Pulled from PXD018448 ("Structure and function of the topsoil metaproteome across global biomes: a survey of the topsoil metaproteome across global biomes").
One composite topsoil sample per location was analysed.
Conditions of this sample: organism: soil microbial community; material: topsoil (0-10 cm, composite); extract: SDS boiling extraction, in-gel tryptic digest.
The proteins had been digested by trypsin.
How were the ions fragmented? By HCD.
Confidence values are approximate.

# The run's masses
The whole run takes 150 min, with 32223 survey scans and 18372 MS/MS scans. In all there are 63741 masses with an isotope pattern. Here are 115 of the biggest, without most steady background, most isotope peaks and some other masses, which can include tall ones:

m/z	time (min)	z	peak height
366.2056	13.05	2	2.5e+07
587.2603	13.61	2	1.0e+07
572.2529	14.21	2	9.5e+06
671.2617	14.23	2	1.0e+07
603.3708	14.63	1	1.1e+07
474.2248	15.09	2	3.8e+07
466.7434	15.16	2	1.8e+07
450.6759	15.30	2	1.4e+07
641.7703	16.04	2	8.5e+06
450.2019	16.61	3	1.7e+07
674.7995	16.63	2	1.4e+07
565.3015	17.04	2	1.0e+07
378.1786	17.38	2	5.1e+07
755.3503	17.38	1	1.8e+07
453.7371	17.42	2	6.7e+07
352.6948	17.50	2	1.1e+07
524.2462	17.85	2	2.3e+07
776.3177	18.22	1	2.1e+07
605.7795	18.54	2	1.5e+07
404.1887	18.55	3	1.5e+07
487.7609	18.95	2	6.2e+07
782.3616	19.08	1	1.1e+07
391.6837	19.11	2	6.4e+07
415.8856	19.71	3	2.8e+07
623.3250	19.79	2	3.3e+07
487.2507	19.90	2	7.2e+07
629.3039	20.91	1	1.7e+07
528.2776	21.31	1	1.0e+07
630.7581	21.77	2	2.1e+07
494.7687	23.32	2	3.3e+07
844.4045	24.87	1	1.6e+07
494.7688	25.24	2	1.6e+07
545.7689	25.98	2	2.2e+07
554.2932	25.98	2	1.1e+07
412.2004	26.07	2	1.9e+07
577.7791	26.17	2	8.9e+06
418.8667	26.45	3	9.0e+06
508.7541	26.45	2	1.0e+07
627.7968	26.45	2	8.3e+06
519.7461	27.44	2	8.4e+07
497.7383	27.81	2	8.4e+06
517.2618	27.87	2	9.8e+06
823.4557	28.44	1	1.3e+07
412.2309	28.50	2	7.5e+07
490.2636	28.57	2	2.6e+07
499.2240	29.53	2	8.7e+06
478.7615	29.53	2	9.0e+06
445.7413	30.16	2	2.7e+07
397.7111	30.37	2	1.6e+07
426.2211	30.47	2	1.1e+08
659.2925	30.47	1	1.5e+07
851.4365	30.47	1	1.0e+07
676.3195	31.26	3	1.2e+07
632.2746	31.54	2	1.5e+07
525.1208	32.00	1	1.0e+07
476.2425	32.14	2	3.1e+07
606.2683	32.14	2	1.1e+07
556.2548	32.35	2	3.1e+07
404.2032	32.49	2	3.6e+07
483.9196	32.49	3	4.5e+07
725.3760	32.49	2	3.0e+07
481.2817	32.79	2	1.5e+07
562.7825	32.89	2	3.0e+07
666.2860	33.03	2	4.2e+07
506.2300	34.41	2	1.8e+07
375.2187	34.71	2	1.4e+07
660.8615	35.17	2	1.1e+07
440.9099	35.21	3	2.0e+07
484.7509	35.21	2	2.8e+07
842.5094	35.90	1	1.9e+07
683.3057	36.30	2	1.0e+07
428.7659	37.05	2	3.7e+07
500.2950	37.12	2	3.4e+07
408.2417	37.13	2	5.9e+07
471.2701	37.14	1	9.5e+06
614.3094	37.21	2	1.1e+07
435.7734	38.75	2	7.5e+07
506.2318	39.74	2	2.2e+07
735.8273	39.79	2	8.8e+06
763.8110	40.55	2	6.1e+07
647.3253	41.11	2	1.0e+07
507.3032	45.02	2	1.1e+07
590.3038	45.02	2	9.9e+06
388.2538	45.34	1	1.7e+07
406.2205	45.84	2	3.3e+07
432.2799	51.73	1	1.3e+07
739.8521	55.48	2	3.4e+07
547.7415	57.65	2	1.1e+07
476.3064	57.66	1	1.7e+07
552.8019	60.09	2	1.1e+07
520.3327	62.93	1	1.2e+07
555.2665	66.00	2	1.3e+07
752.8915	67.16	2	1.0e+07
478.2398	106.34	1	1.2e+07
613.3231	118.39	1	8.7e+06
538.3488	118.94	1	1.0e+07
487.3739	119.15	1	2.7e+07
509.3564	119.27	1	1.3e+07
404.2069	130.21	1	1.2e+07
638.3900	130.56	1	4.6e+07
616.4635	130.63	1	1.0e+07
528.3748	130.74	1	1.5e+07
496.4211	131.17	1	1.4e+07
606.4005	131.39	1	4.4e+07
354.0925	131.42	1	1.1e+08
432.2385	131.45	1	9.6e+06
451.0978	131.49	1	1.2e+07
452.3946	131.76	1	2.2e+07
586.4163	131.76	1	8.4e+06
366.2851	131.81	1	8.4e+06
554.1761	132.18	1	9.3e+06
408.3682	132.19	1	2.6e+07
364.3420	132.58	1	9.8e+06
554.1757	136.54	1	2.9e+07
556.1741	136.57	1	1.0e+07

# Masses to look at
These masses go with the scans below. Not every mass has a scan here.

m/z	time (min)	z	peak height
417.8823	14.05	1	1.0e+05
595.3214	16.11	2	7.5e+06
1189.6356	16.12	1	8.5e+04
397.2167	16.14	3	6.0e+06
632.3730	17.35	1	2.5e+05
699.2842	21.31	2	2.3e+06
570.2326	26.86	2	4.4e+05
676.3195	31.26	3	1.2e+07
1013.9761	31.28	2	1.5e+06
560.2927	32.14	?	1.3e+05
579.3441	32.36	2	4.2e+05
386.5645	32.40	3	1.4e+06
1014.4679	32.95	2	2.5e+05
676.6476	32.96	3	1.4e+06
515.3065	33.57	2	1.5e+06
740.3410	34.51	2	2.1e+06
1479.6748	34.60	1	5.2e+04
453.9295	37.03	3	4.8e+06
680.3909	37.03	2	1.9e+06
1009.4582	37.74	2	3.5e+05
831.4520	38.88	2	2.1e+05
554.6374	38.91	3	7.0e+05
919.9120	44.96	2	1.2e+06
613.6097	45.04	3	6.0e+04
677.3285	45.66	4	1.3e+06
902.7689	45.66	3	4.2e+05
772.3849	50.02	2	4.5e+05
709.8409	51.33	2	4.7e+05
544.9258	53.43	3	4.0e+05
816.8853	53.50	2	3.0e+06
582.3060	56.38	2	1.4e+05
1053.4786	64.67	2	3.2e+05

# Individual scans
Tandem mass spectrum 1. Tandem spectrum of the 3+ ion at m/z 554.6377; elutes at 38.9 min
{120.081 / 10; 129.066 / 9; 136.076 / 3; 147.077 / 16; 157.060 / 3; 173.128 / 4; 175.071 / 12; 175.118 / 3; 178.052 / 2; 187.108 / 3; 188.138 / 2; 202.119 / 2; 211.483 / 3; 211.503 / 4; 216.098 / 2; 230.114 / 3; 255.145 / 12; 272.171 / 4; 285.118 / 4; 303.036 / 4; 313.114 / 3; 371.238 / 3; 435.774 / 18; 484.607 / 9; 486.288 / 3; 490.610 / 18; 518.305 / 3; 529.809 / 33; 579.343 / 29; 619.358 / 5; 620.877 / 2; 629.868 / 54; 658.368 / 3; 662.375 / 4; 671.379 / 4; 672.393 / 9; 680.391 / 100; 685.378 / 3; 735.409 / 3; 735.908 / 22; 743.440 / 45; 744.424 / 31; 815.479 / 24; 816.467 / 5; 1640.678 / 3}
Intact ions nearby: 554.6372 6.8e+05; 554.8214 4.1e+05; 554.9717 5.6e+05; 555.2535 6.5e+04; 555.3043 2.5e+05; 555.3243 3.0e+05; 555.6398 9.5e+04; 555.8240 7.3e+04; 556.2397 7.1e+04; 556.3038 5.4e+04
Rank 1: SSQTTVSRPVTFVPR, 99%
What each peak is:
- 175.118: y1 +R
- 272.171: y2 +P
- 371.238: y3 +V
- 518.305: y4 +F
- 619.358: y5 +T
- 815.479: y7 +PV
- 486.288: y8(2+) +R
- 529.809: y9(2+) +S
- 579.343: y10(2+) +V
- 629.868: y11(2+) +T
- 680.391: y12(2+) +T
- 744.424: y13(2+) +Q
- 175.071: b2 +SS
- 255.145: y2-NH3
- 671.379: y12-H2O(2+)
- 735.409: y13-H2O(2+)
- 735.908: y13-NH3(2+)
- 157.060: b2-H2O
- 285.118: b3-H2O
- 147.077: a2
- 187.108: internal VS
- 202.119: internal QT-CO
- 216.098: internal SQ
- 230.114: internal QT
- 120.081: immonium F

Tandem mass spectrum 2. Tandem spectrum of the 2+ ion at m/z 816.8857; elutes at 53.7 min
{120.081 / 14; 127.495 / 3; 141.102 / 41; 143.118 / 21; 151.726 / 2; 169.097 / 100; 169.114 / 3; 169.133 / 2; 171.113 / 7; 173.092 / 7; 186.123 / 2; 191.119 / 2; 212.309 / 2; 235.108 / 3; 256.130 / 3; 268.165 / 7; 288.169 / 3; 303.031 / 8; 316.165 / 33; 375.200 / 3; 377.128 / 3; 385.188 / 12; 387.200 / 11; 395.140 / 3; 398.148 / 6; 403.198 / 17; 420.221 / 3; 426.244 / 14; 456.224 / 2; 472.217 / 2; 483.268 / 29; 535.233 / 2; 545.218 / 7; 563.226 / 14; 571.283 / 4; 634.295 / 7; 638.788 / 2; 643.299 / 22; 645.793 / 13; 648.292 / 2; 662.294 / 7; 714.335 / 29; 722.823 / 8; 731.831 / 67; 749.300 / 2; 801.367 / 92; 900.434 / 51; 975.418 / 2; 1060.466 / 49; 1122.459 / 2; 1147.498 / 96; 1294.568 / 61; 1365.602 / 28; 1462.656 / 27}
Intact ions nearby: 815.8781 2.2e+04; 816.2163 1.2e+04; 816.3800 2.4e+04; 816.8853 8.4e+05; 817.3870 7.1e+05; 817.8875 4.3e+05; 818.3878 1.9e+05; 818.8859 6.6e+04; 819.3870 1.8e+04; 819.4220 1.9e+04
Rank 1: AVPAFSC[Carbamidomethyl]VSAC[Carbamidomethyl]GPRPG, 99%
What each peak is:
- 173.092: y2 +PG
- 426.244: y4 +PR
- 483.268: y5 +G
- 643.299: y6 +C[Carbamidomethyl]
- 714.335: y7 +A
- 801.367: y8 +S
- 900.434: y9 +V
- 1060.466: y10 +C[Carbamidomethyl]
- 1147.498: y11 +S
- 1294.568: y12 +F
- 1365.602: y13 +A
- 1462.656: y14 +P
- 731.831: y14(2+)
- 171.113: b2 +AV
- 268.165: b3 +P
- 638.788: y12-H2O(2+)
- 722.823: y14-H2O(2+)
- 143.118: a2
- 141.102: internal PA-CO
- 169.097: internal PA
- 235.108: internal FS
- 316.165: internal PAF
- 377.128: internal FSC[Carbamidomethyl]-H2O
- 395.140: internal FSC[Carbamidomethyl]
- 403.198: internal PAFS
- 563.226: internal PAFSC[Carbamidomethyl]
- 662.294: internal PAFSC[Carbamidomethyl]V
- 120.081: immonium F

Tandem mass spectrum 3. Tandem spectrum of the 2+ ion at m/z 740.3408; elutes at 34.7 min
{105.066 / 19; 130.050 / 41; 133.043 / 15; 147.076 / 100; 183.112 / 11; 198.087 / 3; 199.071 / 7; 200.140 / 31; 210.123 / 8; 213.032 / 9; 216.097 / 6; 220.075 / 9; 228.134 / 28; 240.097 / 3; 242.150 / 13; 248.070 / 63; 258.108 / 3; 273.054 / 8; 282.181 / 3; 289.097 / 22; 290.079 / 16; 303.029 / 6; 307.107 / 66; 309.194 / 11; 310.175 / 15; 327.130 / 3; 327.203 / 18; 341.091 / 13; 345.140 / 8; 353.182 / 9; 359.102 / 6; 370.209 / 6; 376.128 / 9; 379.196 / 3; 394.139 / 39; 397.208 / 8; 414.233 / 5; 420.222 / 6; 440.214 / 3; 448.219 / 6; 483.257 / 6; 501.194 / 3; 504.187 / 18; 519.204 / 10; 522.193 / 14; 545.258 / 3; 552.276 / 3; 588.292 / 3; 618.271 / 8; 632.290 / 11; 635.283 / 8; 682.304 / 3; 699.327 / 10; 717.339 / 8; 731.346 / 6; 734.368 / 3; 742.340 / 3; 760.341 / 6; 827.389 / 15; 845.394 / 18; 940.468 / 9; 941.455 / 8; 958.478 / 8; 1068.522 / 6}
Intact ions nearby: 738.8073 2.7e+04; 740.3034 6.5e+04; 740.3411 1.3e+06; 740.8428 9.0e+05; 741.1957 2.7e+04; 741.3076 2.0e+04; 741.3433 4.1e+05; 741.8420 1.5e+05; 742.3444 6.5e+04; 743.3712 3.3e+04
Rank 1: QVVSSSEQLQSC[Carbamidomethyl]Q, 99%
What each peak is:
- 147.076: y1 +Q
- 307.107: y2 +C[Carbamidomethyl]
- 394.139: y3 +S
- 522.193: y4 +Q
- 635.283: y5 +L
- 228.134: b2 +QV
- 327.203: b3 +V
- 414.233: b4 +S
- 588.292: b6 +SS
- 717.339: b7 +E
- 845.394: b8 +Q
- 958.478: b9 +L
- 130.050: y1-NH3
- 289.097: y2-H2O
- 290.079: y2-NH3
- 376.128: y3-H2O
- 504.187: y4-H2O
- 210.123: b2-H2O
- 309.194: b3-H2O
- 310.175: b3-NH3
- 397.208: b4-NH3
- 483.257: b5-H2O
- 699.327: b7-H2O
- 827.389: b8-H2O
- 940.468: b9-H2O
- 941.455: b9-NH3
- 1068.522: b10-H2O
- 200.140: a2
- 731.346: precursor-H2O(2+)
- 198.087: internal QS-H2O
- 216.097: internal QS
- 220.075: internal SC[Carbamidomethyl]-CO
- 240.097: internal EQ-H2O
- 242.150: internal QL
- 248.070: internal SC[Carbamidomethyl]
- 258.108: internal EQ
- 327.130: internal SEQ-H2O
- 345.140: internal SEQ
- 370.209: internal QLQ
- 133.043: immonium C(cam)

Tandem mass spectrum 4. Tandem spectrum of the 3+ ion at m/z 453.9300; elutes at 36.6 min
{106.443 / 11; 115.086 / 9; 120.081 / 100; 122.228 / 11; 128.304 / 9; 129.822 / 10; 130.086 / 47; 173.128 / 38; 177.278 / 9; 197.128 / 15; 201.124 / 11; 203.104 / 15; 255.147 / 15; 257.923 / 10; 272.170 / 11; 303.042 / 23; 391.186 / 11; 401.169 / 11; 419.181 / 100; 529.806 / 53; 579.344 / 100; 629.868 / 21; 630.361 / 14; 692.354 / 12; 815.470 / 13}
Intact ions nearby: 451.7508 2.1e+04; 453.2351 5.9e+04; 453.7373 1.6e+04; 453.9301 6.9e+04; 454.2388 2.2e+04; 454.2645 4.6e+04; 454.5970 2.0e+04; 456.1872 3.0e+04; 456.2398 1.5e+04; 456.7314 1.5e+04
Against scan 1, this peptide measures about 302.12 Da lighter. Recurring here: scan 1's y2, y7, y9(2+), y10(2+) and y11(2+).
Rank 1: TTVSRPVTFVPR, 90%
What each peak is:
- 272.170: y2 +PR
- 815.470: y7
- 529.806: y9(2+) +SR
- 579.344: y10(2+) +V
- 629.868: y11(2+) +T
- 203.104: b2 +TT
- 255.147: y2-NH3
- 173.128: internal TV-CO
- 197.128: internal PV
- 201.124: internal TV
- 120.081: immonium F

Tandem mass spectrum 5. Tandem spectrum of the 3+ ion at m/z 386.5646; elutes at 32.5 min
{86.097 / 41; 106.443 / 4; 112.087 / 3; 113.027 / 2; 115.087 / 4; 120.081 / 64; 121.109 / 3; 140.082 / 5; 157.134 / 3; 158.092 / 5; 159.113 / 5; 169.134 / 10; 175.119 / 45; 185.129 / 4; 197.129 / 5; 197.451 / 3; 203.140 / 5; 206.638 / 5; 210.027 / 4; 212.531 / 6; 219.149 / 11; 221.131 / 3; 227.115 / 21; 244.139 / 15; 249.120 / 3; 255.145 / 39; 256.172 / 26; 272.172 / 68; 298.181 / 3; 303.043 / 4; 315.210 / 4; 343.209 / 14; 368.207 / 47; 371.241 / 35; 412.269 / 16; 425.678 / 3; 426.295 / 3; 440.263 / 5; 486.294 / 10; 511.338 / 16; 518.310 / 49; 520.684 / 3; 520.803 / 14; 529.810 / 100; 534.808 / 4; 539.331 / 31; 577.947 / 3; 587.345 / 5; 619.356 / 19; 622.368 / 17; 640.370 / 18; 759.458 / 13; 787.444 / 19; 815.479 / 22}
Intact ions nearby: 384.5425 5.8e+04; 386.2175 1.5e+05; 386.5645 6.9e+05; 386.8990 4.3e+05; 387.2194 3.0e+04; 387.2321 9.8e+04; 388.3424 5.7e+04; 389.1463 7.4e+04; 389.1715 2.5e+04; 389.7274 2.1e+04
Relative to scan 4, the neutral mass is about 202.10 Da lighter. Recurring here: scan 4's y2, y7 and y9(2+).
Rank 1: VSRPVTFVPR, 99%
What each peak is:
- 175.119: y1 +R
- 272.172: y2 +P
- 371.241: y3 +V
- 518.310: y4 +F
- 619.356: y5 +T
- 815.479: y7 +PV
- 486.294: y8(2+) +R
- 529.810: y9(2+) +S
- 343.209: b3 +VSR
- 440.263: b4 +P
- 539.331: b5 +V
- 787.444: b7 +TF
- 158.092: y1-NH3
- 255.145: y2-NH3
- 520.803: y9-H2O(2+)
- 622.368: b6-H2O
- 159.113: a2
- 412.269: a4
- 511.338: a5
- 759.458: a7
- 169.134: internal PV-CO
- 197.129: internal PV
- 244.139: internal SR
- 112.087: immonium R-NH3
- 120.081: immonium F

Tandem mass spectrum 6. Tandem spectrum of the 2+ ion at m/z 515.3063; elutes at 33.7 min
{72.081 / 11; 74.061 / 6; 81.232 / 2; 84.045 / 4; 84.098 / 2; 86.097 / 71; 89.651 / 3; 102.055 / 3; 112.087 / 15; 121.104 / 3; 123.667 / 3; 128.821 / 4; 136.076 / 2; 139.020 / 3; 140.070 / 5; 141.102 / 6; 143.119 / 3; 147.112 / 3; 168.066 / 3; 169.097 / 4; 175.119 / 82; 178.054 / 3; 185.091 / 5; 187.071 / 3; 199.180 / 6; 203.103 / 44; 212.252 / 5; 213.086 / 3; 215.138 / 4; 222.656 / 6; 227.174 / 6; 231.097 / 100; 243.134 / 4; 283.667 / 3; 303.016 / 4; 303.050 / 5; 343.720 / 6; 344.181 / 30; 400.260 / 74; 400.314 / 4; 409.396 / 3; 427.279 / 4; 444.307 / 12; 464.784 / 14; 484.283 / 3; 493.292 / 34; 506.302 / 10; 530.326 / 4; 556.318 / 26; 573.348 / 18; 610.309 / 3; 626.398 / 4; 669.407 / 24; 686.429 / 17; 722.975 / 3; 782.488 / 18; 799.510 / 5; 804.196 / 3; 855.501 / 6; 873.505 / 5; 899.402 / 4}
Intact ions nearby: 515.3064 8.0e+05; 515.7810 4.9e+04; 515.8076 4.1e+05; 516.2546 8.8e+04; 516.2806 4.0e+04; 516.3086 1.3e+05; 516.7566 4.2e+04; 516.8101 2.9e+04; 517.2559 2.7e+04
Rank 1: TELIERLR, 98%
What each peak is:
- 175.119: y1 +R
- 444.307: y3 +RL
- 573.348: y4 +E
- 686.429: y5 +I
- 343.720: y5(2+)
- 799.510: y6 +L
- 400.260: y6(2+)
- 464.784: y7(2+) +E
- 231.097: b2 +TE
- 344.181: b3 +L
- 855.501: b7
- 427.279: y3-NH3
- 556.318: y4-NH3
- 669.407: y5-NH3
- 782.488: y6-NH3
- 213.086: b2-H2O
- 74.061: a1
- 203.103: a2
- 506.302: precursor-H2O(2+)
- 199.180: internal LI-CO
- 215.138: internal EL-CO
- 227.174: internal LI
- 243.134: internal EL
- 84.045: immonium E-H2O
- 86.097: immonium L/I
- 102.055: immonium E
- 112.087: immonium R-NH3

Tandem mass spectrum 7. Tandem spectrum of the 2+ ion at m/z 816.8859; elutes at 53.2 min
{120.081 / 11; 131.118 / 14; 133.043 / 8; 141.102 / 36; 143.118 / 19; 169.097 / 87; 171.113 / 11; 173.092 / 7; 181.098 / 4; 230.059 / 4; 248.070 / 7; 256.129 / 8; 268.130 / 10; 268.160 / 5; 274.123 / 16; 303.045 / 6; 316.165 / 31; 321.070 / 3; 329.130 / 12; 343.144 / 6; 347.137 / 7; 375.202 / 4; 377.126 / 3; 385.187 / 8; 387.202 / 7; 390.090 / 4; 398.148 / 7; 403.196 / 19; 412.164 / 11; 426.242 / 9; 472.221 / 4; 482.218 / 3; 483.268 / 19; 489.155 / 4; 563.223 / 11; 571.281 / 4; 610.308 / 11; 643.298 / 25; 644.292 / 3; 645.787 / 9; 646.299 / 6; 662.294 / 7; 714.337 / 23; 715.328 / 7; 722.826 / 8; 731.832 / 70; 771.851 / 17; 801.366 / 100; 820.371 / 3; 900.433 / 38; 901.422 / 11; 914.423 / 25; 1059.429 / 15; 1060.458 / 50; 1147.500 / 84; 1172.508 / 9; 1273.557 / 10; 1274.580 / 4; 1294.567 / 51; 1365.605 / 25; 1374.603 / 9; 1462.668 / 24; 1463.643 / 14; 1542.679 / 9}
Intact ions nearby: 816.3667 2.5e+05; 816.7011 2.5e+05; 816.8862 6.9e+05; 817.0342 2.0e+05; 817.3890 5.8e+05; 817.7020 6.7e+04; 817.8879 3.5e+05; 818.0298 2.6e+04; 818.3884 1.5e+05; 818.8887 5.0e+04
Same precursor as scan 2. The peaks in common include that scan's y8, y9, y10, y11, y12, y13, y14 and y14(2+).
Rank 1: AVPAFSC[Carbamidomethyl]VSAC[Carbamidomethyl]GPRPG, 99%
What each peak is:
- 173.092: y2 +PG
- 426.242: y4 +PR
- 483.268: y5 +G
- 643.298: y6 +C[Carbamidomethyl]
- 714.337: y7 +A
- 801.366: y8 +S
- 900.433: y9 +V
- 1060.458: y10 +C[Carbamidomethyl]
- 1147.500: y11 +S
- 1294.567: y12 +F
- 1365.605: y13 +A
- 1462.668: y14 +P
- 731.832: y14(2+)
- 171.113: b2 +AV
- 722.826: y14-H2O(2+)
- 715.328: b7-H2O
- 901.422: b9-H2O
- 143.118: a2
- 141.102: internal PA-CO
- 169.097: internal PA
- 230.059: internal SC[Carbamidomethyl]-H2O
- 248.070: internal SC[Carbamidomethyl]
- 316.165: internal PAF
- 329.130: internal SC[Carbamidomethyl]V-H2O
- 347.137: internal SC[Carbamidomethyl]V
- 403.196: internal PAFS
- 662.294: internal PAFSC[Carbamidomethyl]V
- 120.081: immonium F
- 133.043: immonium C(cam)

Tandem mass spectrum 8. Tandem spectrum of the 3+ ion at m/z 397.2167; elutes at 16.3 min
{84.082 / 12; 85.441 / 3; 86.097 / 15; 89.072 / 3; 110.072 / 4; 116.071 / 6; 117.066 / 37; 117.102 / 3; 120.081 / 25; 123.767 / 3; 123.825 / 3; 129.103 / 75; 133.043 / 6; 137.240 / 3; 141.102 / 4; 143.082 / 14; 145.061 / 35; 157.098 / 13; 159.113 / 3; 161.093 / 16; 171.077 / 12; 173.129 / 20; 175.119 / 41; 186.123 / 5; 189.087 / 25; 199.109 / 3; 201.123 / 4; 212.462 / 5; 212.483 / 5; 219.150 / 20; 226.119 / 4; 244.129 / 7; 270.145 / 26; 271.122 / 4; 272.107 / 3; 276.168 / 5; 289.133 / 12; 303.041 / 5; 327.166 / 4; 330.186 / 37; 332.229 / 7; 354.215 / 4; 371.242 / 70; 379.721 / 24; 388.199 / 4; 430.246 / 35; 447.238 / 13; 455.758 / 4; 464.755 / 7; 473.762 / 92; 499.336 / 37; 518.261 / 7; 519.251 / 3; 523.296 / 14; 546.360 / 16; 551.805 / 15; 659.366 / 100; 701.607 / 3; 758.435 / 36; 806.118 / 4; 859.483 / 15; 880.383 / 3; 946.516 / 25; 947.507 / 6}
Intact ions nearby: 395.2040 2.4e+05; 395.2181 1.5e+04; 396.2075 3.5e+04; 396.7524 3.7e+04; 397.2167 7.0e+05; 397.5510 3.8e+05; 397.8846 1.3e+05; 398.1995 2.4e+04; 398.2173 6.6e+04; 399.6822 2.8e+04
Rank 1: SGVSTVC[Carbamidomethyl]KPVR, 99%
What each peak is:
- 175.119: y1 +R
- 371.242: y3 +PV
- 186.123: y3(2+)
- 499.336: y4 +K
- 659.366: y5 +C[Carbamidomethyl]
- 330.186: y5(2+)
- 758.435: y6 +V
- 379.721: y6(2+)
- 859.483: y7 +T
- 430.246: y7(2+)
- 946.516: y8 +S
- 473.762: y8(2+)
- 523.296: y9(2+) +V
- 551.805: y10(2+) +G
- 145.061: b2 +SG
- 244.129: b3 +V
- 354.215: y3-NH3
- 464.755: y8-H2O(2+)
- 226.119: b3-H2O
- 117.066: a2
- 129.103: internal GV-CO
- 157.098: internal GV
- 161.093: internal ST-CO
- 171.077: internal ST-H2O
- 173.129: internal TV-CO
- 189.087: internal ST
- 201.123: internal TV
- 289.133: internal C[Carbamidomethyl]K
- 388.199: internal VC[Carbamidomethyl]K
- 84.082: immonium K-NH3
- 133.043: immonium C(cam)

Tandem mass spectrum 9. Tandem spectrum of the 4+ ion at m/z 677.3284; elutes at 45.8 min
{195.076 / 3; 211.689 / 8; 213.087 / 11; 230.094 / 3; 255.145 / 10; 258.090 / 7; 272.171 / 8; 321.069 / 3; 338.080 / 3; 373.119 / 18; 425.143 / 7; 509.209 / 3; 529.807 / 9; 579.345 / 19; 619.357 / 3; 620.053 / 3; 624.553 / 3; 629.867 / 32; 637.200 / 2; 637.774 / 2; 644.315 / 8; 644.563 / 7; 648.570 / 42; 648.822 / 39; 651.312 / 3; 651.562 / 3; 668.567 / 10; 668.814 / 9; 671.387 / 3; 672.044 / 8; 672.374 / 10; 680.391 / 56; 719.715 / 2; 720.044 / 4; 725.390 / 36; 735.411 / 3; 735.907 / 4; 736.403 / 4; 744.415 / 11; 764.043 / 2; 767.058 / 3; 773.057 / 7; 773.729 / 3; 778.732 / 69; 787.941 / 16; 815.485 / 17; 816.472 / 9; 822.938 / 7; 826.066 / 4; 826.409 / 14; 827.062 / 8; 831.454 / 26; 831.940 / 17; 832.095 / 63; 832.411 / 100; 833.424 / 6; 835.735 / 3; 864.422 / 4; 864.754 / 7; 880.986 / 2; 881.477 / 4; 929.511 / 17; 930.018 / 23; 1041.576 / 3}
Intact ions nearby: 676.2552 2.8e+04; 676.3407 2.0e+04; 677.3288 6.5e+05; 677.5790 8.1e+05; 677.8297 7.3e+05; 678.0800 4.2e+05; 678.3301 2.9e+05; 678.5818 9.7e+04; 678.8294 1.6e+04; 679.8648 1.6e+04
Against scan 1, the neutral mass is about 1044.39 Da heavier. Recurring here: that scan's y2, y5, y7, y9(2+), y10(2+), y11(2+), y12(2+) and y13(2+).
Rank 1: DPC[Carbamidomethyl]C[Carbamidomethyl]C[Carbamidomethyl]RPVSSQTTVSRPVTFVPR, 99%
What each peak is:
- 272.171: y2 +PR
- 619.357: y5 +TFV
- 815.485: y7 +PV
- 529.807: y9(2+) +SR
- 579.345: y10(2+) +V
- 629.867: y11(2+) +T
- 680.391: y12(2+) +T
- 744.415: y13(2+) +Q
- 787.941: y14(2+) +S
- 831.454: y15(2+) +S
- 880.986: y16(2+) +V
- 929.511: y17(2+) +P
- 672.044: y18(3+) +R
- 725.390: y19(3+) +C[Carbamidomethyl]
- 778.732: y20(3+) +C[Carbamidomethyl]
- 864.422: y22(3+) +PC[Carbamidomethyl]
- 648.570: y22(4+)
- 213.087: b2 +DP
- 373.119: b3 +C[Carbamidomethyl]
- 425.143: b6(2+) +C[Carbamidomethyl]C[Carbamidomethyl]R
- 255.145: y2-NH3
- 1041.576: y9-NH3
- 671.387: y12-H2O(2+)
- 735.411: y13-H2O(2+)
- 735.907: y13-NH3(2+)
- 822.938: y15-NH3(2+)
- 195.076: b2-H2O
- 230.094: internal PC[Carbamidomethyl]-CO
- 258.090: internal PC[Carbamidomethyl]
- 321.069: internal C[Carbamidomethyl]C[Carbamidomethyl]
- 637.200: internal C[Carbamidomethyl]C[Carbamidomethyl]C[Carbamidomethyl]R
- 648.822: y22(4+) isotope
- 672.374: y18(3+) isotope
- 736.403: y13-NH3(2+) isotope
- 864.754: y22(3+) isotope
- 930.018: y17(2+) isotope

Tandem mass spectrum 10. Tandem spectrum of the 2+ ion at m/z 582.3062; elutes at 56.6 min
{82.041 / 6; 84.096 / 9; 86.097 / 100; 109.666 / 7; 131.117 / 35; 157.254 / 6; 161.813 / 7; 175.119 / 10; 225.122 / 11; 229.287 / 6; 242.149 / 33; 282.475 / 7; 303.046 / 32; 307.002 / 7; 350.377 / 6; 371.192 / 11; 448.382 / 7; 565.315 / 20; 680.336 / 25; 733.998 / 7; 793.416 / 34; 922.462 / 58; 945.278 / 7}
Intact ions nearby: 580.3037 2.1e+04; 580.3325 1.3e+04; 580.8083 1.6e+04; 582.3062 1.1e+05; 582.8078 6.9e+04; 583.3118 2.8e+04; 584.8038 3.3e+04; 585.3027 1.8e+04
Rank 1: LQELDGSVFR, 99%
What each peak is:
- 175.119: y1 +R
- 565.315: y5
- 680.336: y6 +D
- 793.416: y7 +L
- 922.462: y8 +E
- 242.149: b2 +LQ
- 371.192: b3 +E
- 225.122: b2-NH3
- 86.097: immonium L/I

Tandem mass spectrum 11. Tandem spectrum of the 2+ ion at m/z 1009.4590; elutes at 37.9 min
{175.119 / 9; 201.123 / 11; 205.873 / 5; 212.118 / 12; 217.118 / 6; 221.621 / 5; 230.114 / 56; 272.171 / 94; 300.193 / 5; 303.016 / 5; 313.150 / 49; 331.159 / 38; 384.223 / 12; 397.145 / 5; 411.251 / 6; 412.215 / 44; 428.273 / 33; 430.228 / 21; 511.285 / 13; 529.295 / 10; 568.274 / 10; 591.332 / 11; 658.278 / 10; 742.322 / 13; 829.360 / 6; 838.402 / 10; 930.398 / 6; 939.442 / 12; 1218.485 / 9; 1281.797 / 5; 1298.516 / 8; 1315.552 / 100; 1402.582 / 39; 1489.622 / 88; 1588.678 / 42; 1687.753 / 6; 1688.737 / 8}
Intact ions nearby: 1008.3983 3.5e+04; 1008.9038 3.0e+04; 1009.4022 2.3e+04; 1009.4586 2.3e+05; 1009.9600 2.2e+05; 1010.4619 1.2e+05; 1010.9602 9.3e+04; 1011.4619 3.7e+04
Rank 1: TQTVVSSPC[Carbamidomethyl]QTSC[Trioxidation]YRPR, 90%
What each peak is:
- 175.119: y1 +R
- 272.171: y2 +P
- 428.273: y3 +R
- 591.332: y4 +Y
- 742.322: y5 +C[Trioxidation]
- 829.360: y6 +S
- 930.398: y7 +T
- 1218.485: y9 +C[Carbamidomethyl]Q
- 1315.552: y10 +P
- 658.278: y10(2+)
- 1402.582: y11 +S
- 1489.622: y12 +S
- 1588.678: y13 +V
- 1687.753: y14 +V
- 230.114: b2 +TQ
- 331.159: b3 +T
- 430.228: b4 +V
- 529.295: b5 +V
- 411.251: y3-NH3
- 1298.516: y10-NH3
- 313.150: b3-H2O
- 412.215: b4-H2O
- 511.285: b5-H2O
- 201.123: internal TV
- 300.193: internal TVV

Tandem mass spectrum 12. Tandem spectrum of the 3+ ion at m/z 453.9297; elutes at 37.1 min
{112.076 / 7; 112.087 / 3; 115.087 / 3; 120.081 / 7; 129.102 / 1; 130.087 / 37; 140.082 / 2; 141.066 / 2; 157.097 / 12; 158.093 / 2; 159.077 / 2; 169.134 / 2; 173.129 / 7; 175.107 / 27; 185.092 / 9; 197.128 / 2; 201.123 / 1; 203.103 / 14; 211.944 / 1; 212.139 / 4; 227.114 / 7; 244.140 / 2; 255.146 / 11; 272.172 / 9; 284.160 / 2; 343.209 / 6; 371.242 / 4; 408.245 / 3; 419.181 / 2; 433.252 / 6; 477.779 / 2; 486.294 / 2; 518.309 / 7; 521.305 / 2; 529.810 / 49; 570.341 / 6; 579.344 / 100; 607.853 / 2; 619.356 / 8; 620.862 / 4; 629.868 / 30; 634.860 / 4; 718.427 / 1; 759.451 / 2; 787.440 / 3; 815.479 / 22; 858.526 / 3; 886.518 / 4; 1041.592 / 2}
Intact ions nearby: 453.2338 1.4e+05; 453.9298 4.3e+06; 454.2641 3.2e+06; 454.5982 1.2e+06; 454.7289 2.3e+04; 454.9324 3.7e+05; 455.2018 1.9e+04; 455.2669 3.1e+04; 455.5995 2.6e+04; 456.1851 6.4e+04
Same precursor as scan 4. The peaks in common include that scan's b2, y2, y7, y9(2+), y10(2+) and y11(2+).
Rank 1: TTVSRPVTFVPR, 99%
What each peak is:
- 272.172: y2 +PR
- 371.242: y3 +V
- 518.309: y4 +F
- 619.356: y5 +T
- 718.427: y6 +V
- 815.479: y7 +P
- 408.245: y7(2+)
- 486.294: y8(2+) +R
- 529.810: y9(2+) +S
- 579.344: y10(2+) +V
- 629.868: y11(2+) +T
- 203.103: b2 +TT
- 158.093: y1-NH3
- 255.146: y2-NH3
- 477.779: y8-NH3(2+)
- 1041.592: y9-NH3
- 570.341: y10-H2O(2+)
- 620.862: y11-H2O(2+)
- 185.092: b2-H2O
- 284.160: b3-H2O
- 175.107: a2
- 169.134: internal PV-CO
- 173.129: internal TV-CO
- 197.128: internal PV
- 201.123: internal TV
- 244.140: internal SR
- 343.209: internal VSR
- 112.087: immonium R-NH3
- 120.081: immonium F

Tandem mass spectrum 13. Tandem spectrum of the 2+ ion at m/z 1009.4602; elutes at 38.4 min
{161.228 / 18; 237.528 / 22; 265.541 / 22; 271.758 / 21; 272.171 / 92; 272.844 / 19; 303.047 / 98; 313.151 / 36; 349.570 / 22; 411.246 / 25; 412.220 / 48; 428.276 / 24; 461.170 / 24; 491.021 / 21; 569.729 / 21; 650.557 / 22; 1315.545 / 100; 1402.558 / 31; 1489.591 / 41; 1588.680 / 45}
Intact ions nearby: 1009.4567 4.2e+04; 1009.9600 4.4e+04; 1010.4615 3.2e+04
Rank 1: TQTVVSSPC[Trioxidation]QTSC[Carbamidomethyl]YRPR, 35%
What each peak is:
- 272.171: y2 +PR
- 428.276: y3 +R
- 1315.545: y10
- 1402.558: y11 +S
- 1489.591: y12 +S
- 1588.680: y13 +V
- 411.246: y3-NH3
- 313.151: b3-H2O
- 412.220: b4-H2O

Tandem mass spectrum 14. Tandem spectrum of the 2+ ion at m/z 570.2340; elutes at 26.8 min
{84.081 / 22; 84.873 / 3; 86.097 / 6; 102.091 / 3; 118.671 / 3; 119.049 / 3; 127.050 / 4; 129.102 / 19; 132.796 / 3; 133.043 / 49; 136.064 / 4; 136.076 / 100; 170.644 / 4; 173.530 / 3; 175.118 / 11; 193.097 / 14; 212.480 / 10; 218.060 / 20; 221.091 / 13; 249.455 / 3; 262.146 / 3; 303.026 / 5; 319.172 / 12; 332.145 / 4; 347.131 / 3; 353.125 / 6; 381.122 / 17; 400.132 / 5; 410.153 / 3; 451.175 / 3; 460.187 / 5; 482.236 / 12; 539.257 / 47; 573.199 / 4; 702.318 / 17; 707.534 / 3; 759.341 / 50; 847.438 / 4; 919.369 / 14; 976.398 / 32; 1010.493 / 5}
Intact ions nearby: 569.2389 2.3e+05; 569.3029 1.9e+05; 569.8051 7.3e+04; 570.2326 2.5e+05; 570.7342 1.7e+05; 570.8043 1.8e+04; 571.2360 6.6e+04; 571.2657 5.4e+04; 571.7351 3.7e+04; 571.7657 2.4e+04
Rank 1: YGC[Carbamidomethyl]GYGYGSR, 99%
What each peak is:
- 175.118: y1 +R
- 319.172: y3 +GS
- 482.236: y4 +Y
- 539.257: y5 +G
- 702.318: y6 +Y
- 759.341: y7 +G
- 919.369: y8 +C[Carbamidomethyl]
- 460.187: y8(2+)
- 976.398: y9 +G
- 221.091: b2 +YG
- 381.122: b3 +C[Carbamidomethyl]
- 193.097: a2
- 353.125: a3
- 218.060: internal GC[Carbamidomethyl]
- 133.043: immonium C(cam)
- 136.076: immonium Y

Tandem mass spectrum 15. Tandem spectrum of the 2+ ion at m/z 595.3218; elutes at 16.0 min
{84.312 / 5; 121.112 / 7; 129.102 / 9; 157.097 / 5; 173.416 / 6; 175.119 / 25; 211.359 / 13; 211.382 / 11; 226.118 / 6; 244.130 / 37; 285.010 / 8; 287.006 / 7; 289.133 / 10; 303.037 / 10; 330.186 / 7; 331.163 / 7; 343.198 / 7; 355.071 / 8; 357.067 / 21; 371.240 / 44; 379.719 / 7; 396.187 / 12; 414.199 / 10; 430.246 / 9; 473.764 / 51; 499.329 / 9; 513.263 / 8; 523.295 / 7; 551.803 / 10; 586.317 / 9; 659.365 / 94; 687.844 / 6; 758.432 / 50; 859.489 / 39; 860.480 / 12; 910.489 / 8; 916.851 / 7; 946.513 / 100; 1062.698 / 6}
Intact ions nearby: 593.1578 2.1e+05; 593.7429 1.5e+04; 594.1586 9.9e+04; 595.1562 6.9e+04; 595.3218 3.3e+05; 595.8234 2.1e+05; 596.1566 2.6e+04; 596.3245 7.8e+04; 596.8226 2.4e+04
The same neutral mass as scan 8, at another charge and at about the same time. The peaks in common include scan 8's y6, y6(2+), y7, y7(2+), y8, y8(2+), y9(2+) and y10(2+).
Rank 1: SGVSTVC[Carbamidomethyl]KPVR, 99%
What each peak is:
- 175.119: y1 +R
- 371.240: y3 +PV
- 499.329: y4 +K
- 659.365: y5 +C[Carbamidomethyl]
- 330.186: y5(2+)
- 758.432: y6 +V
- 379.719: y6(2+)
- 859.489: y7 +T
- 430.246: y7(2+)
- 946.513: y8 +S
- 473.764: y8(2+)
- 523.295: y9(2+) +V
- 551.803: y10(2+) +G
- 244.130: b3 +SGV
- 331.163: b4 +S
- 226.118: b3-H2O
- 414.199: b5-H2O
- 513.263: b6-H2O
- 586.317: precursor-H2O(2+)
- 129.102: internal GV-CO
- 157.097: internal GV
- 289.133: internal C[Carbamidomethyl]K

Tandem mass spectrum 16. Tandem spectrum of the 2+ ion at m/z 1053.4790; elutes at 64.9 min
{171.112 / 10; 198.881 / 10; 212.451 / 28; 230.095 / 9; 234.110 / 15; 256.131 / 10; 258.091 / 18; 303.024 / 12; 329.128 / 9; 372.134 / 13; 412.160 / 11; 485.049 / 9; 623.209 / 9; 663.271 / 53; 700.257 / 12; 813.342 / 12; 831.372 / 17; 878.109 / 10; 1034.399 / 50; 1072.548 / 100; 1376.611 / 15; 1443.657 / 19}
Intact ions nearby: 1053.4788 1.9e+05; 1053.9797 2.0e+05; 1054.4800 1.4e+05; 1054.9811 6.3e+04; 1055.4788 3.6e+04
Rank 1: GLLDSEDTKLPC[Carbamidomethyl]NPC[Carbamidomethyl]ATTN, 90%
What each peak is:
- 234.110: y2 +TN
- 663.271: y6
- 1034.399: y9 +PC[Carbamidomethyl]N
- 1376.611: y12 +TKL
- 171.112: b2 +GL
- 831.372: b8
- 1072.548: b10 +KL
- 1443.657: b13 +PC[Carbamidomethyl]N
- 230.095: internal PC[Carbamidomethyl]-CO
- 258.091: internal PC[Carbamidomethyl]
- 329.128: internal PC[Carbamidomethyl]A
- 372.134: internal PC[Carbamidomethyl]N

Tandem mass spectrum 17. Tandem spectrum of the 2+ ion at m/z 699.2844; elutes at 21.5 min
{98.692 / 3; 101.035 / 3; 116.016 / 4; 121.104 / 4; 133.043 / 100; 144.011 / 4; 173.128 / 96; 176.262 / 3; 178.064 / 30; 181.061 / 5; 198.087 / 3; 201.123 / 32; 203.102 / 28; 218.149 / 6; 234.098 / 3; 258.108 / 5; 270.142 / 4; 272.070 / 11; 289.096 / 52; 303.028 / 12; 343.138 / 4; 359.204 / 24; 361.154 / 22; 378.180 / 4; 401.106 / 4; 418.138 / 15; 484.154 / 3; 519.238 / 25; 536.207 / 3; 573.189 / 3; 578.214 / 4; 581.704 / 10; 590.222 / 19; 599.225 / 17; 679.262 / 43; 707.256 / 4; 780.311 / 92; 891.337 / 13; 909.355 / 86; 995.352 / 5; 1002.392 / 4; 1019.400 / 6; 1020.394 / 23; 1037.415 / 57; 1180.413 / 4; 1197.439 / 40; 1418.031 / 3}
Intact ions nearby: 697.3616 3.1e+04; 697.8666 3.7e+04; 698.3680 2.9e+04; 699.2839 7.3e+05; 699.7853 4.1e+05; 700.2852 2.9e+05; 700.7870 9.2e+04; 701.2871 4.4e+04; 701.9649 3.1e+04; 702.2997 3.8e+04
Rank 1: SLC[Carbamidomethyl]QETC[Carbamidomethyl]C[Carbamidomethyl]RPS, 99%
What each peak is:
- 203.102: y2 +PS
- 359.204: y3 +R
- 519.238: y4 +C[Carbamidomethyl]
- 679.262: y5 +C[Carbamidomethyl]
- 780.311: y6 +T
- 909.355: y7 +E
- 1037.415: y8 +Q
- 1197.439: y9 +C[Carbamidomethyl]
- 599.225: y9(2+)
- 201.123: b2 +SL
- 361.154: b3 +C[Carbamidomethyl]
- 891.337: y7-H2O
- 1019.400: y8-H2O
- 1020.394: y8-NH3
- 1180.413: y9-NH3
- 590.222: y9-H2O(2+)
- 343.138: b3-H2O
- 173.128: a2
- 258.108: internal QE
- 289.096: internal C[Carbamidomethyl]Q
- 418.138: internal C[Carbamidomethyl]QE
- 578.214: internal TC[Carbamidomethyl]C[Carbamidomethyl]R
- 133.043: immonium C(cam)

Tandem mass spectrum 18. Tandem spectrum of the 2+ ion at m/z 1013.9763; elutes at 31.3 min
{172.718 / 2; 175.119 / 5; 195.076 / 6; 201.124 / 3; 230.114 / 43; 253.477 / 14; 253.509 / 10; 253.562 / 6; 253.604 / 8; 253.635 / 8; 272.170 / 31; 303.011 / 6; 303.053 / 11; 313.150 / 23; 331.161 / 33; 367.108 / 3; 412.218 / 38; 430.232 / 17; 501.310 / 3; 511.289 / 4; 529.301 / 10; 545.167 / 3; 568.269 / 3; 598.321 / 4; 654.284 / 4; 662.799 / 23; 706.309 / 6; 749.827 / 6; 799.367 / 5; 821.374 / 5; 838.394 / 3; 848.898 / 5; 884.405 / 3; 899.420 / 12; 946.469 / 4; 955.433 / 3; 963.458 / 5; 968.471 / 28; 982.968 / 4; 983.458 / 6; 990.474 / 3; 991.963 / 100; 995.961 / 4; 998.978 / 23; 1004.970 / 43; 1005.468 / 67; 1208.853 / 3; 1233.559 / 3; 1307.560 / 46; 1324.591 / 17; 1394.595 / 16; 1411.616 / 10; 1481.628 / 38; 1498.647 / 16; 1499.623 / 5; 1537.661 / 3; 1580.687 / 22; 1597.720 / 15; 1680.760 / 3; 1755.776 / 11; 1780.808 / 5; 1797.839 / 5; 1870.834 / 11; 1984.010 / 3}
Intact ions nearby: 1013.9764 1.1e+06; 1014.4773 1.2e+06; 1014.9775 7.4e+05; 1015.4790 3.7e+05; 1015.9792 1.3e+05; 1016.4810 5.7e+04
Against scan 11, this peptide measures about 9.03 Da heavier. The peaks in common include scan 11's b2, b3, b4, b5, y1 and y2. Moved by the same mass, divided by the ion's charge: scan 11's y6 to 838.394, y10 to 1324.591, y10(2+) to 662.799, y11 to 1411.616, y12 to 1498.647.
Rank 1: TQTVVSSPC[Carbamidomethyl]QTSC[Carbamidomethyl]YRPR, 99%
What each peak is:
- 175.119: y1 +R
- 272.170: y2 +P
- 838.394: y6
- 1324.591: y10
- 662.799: y10(2+)
- 1411.616: y11 +S
- 706.309: y11(2+)
- 1498.647: y12 +S
- 749.827: y12(2+)
- 1597.720: y13 +V
- 799.367: y13(2+)
- 848.898: y14(2+) +V
- 1797.839: y15 +T
- 899.420: y15(2+)
- 963.458: y16(2+) +Q
- 230.114: b2 +TQ
- 331.161: b3 +T
- 430.232: b4 +V
- 529.301: b5 +V
- 1755.776: b15
- 821.374: y6-NH3
- 1307.560: y10-NH3
- 654.284: y10-NH3(2+)
- 1394.595: y11-NH3
- 1481.628: y12-NH3
- 1580.687: y13-NH3
- 1780.808: y15-NH3
- 313.150: b3-H2O
- 412.218: b4-H2O
- 511.289: b5-H2O
- 598.321: b6-H2O
- 1004.970: precursor-H2O(2+)
- 1005.468: precursor-NH3(2+)
- 201.124: internal TV

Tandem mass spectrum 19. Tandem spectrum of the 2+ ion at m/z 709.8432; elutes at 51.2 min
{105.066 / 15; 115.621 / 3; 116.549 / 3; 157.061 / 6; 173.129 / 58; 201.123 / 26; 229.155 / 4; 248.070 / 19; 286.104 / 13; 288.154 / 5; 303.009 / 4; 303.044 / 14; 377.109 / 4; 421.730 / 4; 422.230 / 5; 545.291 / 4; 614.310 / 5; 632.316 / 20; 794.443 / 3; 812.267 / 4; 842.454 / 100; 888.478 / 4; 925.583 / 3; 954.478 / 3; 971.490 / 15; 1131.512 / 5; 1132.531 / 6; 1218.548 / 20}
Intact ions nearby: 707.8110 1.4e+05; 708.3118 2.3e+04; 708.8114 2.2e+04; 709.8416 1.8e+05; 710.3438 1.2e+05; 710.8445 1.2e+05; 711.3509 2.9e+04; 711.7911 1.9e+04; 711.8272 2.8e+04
Rank 1: SISC[Carbamidomethyl]EPLSC[Carbamidomethyl]RPL, 99%
What each peak is:
- 229.155: y2 +PL
- 545.291: y4 +C[Carbamidomethyl]R
- 632.316: y5 +S
- 842.454: y7 +PL
- 421.730: y7(2+)
- 971.490: y8 +E
- 1131.512: y9 +C[Carbamidomethyl]
- 1218.548: y10 +S
- 201.123: b2 +SI
- 288.154: b3 +S
- 614.310: y5-H2O
- 954.478: y8-NH3
- 173.129: a2
- 248.070: internal SC[Carbamidomethyl]
- 377.109: internal SC[Carbamidomethyl]E

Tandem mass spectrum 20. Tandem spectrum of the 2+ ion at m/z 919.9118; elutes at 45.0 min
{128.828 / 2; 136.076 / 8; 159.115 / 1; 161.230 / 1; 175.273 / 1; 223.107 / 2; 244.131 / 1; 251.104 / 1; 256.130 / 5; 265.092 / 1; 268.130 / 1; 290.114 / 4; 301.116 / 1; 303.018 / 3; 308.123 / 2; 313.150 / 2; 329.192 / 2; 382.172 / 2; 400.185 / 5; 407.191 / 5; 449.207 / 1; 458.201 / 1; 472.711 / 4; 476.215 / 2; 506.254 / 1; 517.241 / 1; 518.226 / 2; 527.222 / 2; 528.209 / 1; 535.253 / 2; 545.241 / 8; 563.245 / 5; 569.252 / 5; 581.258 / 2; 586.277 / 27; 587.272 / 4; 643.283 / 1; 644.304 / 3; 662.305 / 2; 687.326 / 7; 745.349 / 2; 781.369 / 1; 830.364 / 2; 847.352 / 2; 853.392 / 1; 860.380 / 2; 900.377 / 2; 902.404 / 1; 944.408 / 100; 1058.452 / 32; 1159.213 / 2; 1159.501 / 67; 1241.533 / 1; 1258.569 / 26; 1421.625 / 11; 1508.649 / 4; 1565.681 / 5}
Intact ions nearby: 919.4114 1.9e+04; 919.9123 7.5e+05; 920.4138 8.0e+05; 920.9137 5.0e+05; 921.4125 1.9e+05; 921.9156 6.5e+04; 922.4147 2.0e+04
Rank 1: SSVGSYVTNPC[Carbamidomethyl]TPC[Carbamidomethyl]GPR, 99%
What each peak is:
- 329.192: y3 +GPR
- 586.277: y5 +PC[Carbamidomethyl]
- 687.326: y6 +T
- 847.352: y7 +C[Carbamidomethyl]
- 944.408: y8 +P
- 472.711: y8(2+)
- 1058.452: y9 +N
- 1159.501: y10 +T
- 1258.569: y11 +V
- 1421.625: y12 +Y
- 1508.649: y13 +S
- 1565.681: y14 +G
- 581.258: b6
- 781.369: b8 +VT
- 569.252: y5-NH3
- 1241.533: y11-NH3
- 256.130: b3-H2O
- 313.150: b4-H2O
- 400.185: b5-H2O
- 563.245: b6-H2O
- 662.305: b7-H2O
- 223.107: internal SY-CO
- 244.131: internal SVG
- 251.104: internal SY
- 290.114: internal GSY-H2O
- 308.123: internal GSY
- 407.191: internal VGSY
- 136.076: immonium Y

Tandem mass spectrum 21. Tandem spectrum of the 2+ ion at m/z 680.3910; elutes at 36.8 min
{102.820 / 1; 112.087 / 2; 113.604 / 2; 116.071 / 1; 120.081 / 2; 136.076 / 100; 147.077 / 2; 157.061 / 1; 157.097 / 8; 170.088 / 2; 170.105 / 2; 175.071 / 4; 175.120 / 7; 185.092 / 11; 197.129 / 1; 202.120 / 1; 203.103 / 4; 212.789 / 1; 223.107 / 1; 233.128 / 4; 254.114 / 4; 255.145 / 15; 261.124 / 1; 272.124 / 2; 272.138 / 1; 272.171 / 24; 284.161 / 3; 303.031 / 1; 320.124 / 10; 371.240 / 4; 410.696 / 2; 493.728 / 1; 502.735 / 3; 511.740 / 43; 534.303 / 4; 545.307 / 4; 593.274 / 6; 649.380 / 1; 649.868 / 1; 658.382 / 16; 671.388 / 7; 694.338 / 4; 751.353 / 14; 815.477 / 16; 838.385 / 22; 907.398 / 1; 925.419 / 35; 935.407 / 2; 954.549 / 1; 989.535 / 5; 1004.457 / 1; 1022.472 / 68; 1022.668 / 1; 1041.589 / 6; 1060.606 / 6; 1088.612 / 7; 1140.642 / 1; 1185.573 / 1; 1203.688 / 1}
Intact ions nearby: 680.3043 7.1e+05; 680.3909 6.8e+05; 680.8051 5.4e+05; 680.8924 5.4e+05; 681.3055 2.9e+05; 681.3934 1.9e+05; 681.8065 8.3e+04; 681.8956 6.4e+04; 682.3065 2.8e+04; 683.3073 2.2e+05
The same neutral mass as scan 12, at another charge and at about the same time. The peaks in common include that scan's b2, y2, y3 and y7.
Rank 1: TTVSRPVTFVPR, 90%
What each peak is:
- 175.120: y1 +R
- 272.171: y2 +P
- 371.240: y3 +V
- 815.477: y7
- 203.103: b2 +TT
- 545.307: b5 +VSR
- 989.535: b9
- 1088.612: b10 +V
- 255.145: y2-NH3
- 954.549: y8-NH3
- 1041.589: y9-NH3
- 1140.642: y10-NH3
- 185.092: b2-H2O
- 284.161: b3-H2O
- 671.388: precursor-H2O(2+)
- 112.087: immonium R-NH3
- 120.081: immonium F

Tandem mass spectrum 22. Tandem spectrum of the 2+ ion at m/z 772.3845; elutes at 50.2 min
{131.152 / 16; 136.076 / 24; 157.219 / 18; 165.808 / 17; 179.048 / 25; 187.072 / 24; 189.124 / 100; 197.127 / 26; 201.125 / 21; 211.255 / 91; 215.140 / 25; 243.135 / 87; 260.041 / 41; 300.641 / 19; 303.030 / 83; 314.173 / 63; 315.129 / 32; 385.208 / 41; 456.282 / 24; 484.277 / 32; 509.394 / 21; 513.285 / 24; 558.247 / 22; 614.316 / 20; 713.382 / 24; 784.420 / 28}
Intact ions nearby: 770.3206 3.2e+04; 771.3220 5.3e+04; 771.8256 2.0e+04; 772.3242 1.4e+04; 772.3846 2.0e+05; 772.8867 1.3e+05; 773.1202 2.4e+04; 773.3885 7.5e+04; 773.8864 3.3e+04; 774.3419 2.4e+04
Rank 1: LEAAVTQAEQQGEVA, 99%
What each peak is:
- 189.124: y2 +VA
- 243.135: b2 +LE
- 314.173: b3 +A
- 385.208: b4 +A
- 484.277: b5 +V
- 713.382: b7 +TQ
- 784.420: b8 +A
- 215.140: a2
- 456.282: a5
- 187.072: internal GE
- 201.125: internal VT
- 315.129: internal QGE

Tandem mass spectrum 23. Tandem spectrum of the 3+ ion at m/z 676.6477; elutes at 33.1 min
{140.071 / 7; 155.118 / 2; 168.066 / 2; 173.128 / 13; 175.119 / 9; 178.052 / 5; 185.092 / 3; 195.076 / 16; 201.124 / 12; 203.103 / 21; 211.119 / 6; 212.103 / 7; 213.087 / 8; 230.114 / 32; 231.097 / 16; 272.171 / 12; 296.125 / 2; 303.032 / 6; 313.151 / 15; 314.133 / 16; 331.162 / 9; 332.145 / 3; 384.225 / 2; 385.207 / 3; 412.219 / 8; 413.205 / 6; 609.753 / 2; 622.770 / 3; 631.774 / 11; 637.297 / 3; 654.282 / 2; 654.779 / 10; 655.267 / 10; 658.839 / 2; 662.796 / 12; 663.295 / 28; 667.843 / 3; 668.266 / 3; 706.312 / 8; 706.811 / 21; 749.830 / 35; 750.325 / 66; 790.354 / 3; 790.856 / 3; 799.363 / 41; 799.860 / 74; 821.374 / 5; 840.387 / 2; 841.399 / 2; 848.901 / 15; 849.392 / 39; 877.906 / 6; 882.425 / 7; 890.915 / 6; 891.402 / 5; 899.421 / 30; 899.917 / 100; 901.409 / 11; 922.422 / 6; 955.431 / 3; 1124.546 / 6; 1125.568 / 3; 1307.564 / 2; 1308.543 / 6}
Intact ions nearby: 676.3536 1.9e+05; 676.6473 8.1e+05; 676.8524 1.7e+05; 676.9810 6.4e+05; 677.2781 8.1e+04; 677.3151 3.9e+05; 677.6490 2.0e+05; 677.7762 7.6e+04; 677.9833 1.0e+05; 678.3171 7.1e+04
Relative to scan 18, the neutral mass is about 0.98 Da heavier. Recurring here: that scan's b2, b3, y1 and y2. Moved by the same mass, divided by the ion's charge: scan 18's y10(2+) to 663.295, y11(2+) to 706.811, y12(2+) to 750.325, y13(2+) to 799.860, y14(2+) to 849.392.
Rank 1: TQTVVSSPC[Carbamidomethyl]Q[Deamidated]TSC[Carbamidomethyl]YRPR, 95%
What each peak is:
- 175.119: y1 +R
- 272.171: y2 +P
- 663.295: y10(2+)
- 706.811: y11(2+) +S
- 750.325: y12(2+) +S
- 799.860: y13(2+) +V
- 849.392: y14(2+) +V
- 899.917: y15(2+) +T
- 230.114: b2 +TQ
- 331.162: b3 +T
- 821.374: y6-NH3
- 922.422: y7-NH3
- 1307.564: y10-H2O
- 1308.543: y10-NH3
- 654.282: y10-H2O(2+)
- 654.779: y10-NH3(2+)
- 790.856: y13-H2O(2+)
- 840.387: y14-H2O(2+)
- 890.915: y15-H2O(2+)
- 891.402: y15-NH3(2+)
- 955.431: y16-NH3(2+)
- 212.103: b2-H2O
- 213.087: b2-NH3
- 313.151: b3-H2O
- 314.133: b3-NH3
- 412.219: b4-H2O
- 413.205: b4-NH3
- 173.128: internal TV-CO
- 185.092: internal SP
- 201.124: internal TV
- 203.103: internal Q[Deamidated]T-CO
- 231.097: internal Q[Deamidated]T

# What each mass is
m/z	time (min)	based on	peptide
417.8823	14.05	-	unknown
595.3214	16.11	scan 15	SGVSTVC[Carbamidomethyl]KPVR
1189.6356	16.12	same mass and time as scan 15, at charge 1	SGVSTVC[Carbamidomethyl]KPVR
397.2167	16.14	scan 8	SGVSTVC[Carbamidomethyl]KPVR
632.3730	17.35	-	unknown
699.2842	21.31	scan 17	SLC[Carbamidomethyl]QETC[Carbamidomethyl]C[Carbamidomethyl]RPS
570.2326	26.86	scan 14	YGC[Carbamidomethyl]GYGYGSR
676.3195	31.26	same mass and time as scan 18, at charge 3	TQTVVSSPC[Carbamidomethyl]QTSC[Carbamidomethyl]YRPR
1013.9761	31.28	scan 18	TQTVVSSPC[Carbamidomethyl]QTSC[Carbamidomethyl]YRPR
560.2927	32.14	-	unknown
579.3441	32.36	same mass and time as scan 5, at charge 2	VSRPVTFVPR
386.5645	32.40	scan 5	VSRPVTFVPR
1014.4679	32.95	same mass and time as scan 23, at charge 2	TQTVVSSPC[Carbamidomethyl]Q[Deamidated]TSC[Carbamidomethyl]YRPR
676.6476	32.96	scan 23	TQTVVSSPC[Carbamidomethyl]Q[Deamidated]TSC[Carbamidomethyl]YRPR
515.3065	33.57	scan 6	TELIERLR
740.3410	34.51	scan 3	QVVSSSEQLQSC[Carbamidomethyl]Q
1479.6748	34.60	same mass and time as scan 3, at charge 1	QVVSSSEQLQSC[Carbamidomethyl]Q
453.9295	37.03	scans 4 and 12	TTVSRPVTFVPR
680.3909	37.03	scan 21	TTVSRPVTFVPR
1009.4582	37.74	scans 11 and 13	TQTVVSSPC[Carbamidomethyl]QTSC[Trioxidation]YRPR
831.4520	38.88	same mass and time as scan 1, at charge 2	SSQTTVSRPVTFVPR
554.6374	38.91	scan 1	SSQTTVSRPVTFVPR
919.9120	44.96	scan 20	SSVGSYVTNPC[Carbamidomethyl]TPC[Carbamidomethyl]GPR
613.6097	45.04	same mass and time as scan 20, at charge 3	SSVGSYVTNPC[Carbamidomethyl]TPC[Carbamidomethyl]GPR
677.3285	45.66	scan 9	DPC[Carbamidomethyl]C[Carbamidomethyl]C[Carbamidomethyl]RPVSSQTTVSRPVTFVPR
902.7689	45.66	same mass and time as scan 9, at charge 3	DPC[Carbamidomethyl]C[Carbamidomethyl]C[Carbamidomethyl]RPVSSQTTVSRPVTFVPR
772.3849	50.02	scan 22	LEAAVTQAEQQGEVA
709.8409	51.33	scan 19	SISC[Carbamidomethyl]EPLSC[Carbamidomethyl]RPL
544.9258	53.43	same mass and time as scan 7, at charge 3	AVPAFSC[Carbamidomethyl]VSAC[Carbamidomethyl]GPRPG
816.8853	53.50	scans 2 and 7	AVPAFSC[Carbamidomethyl]VSAC[Carbamidomethyl]GPRPG
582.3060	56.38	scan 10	LQELDGSVFR
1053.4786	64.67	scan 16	GLLDSEDTKLPC[Carbamidomethyl]NPC[Carbamidomethyl]ATTN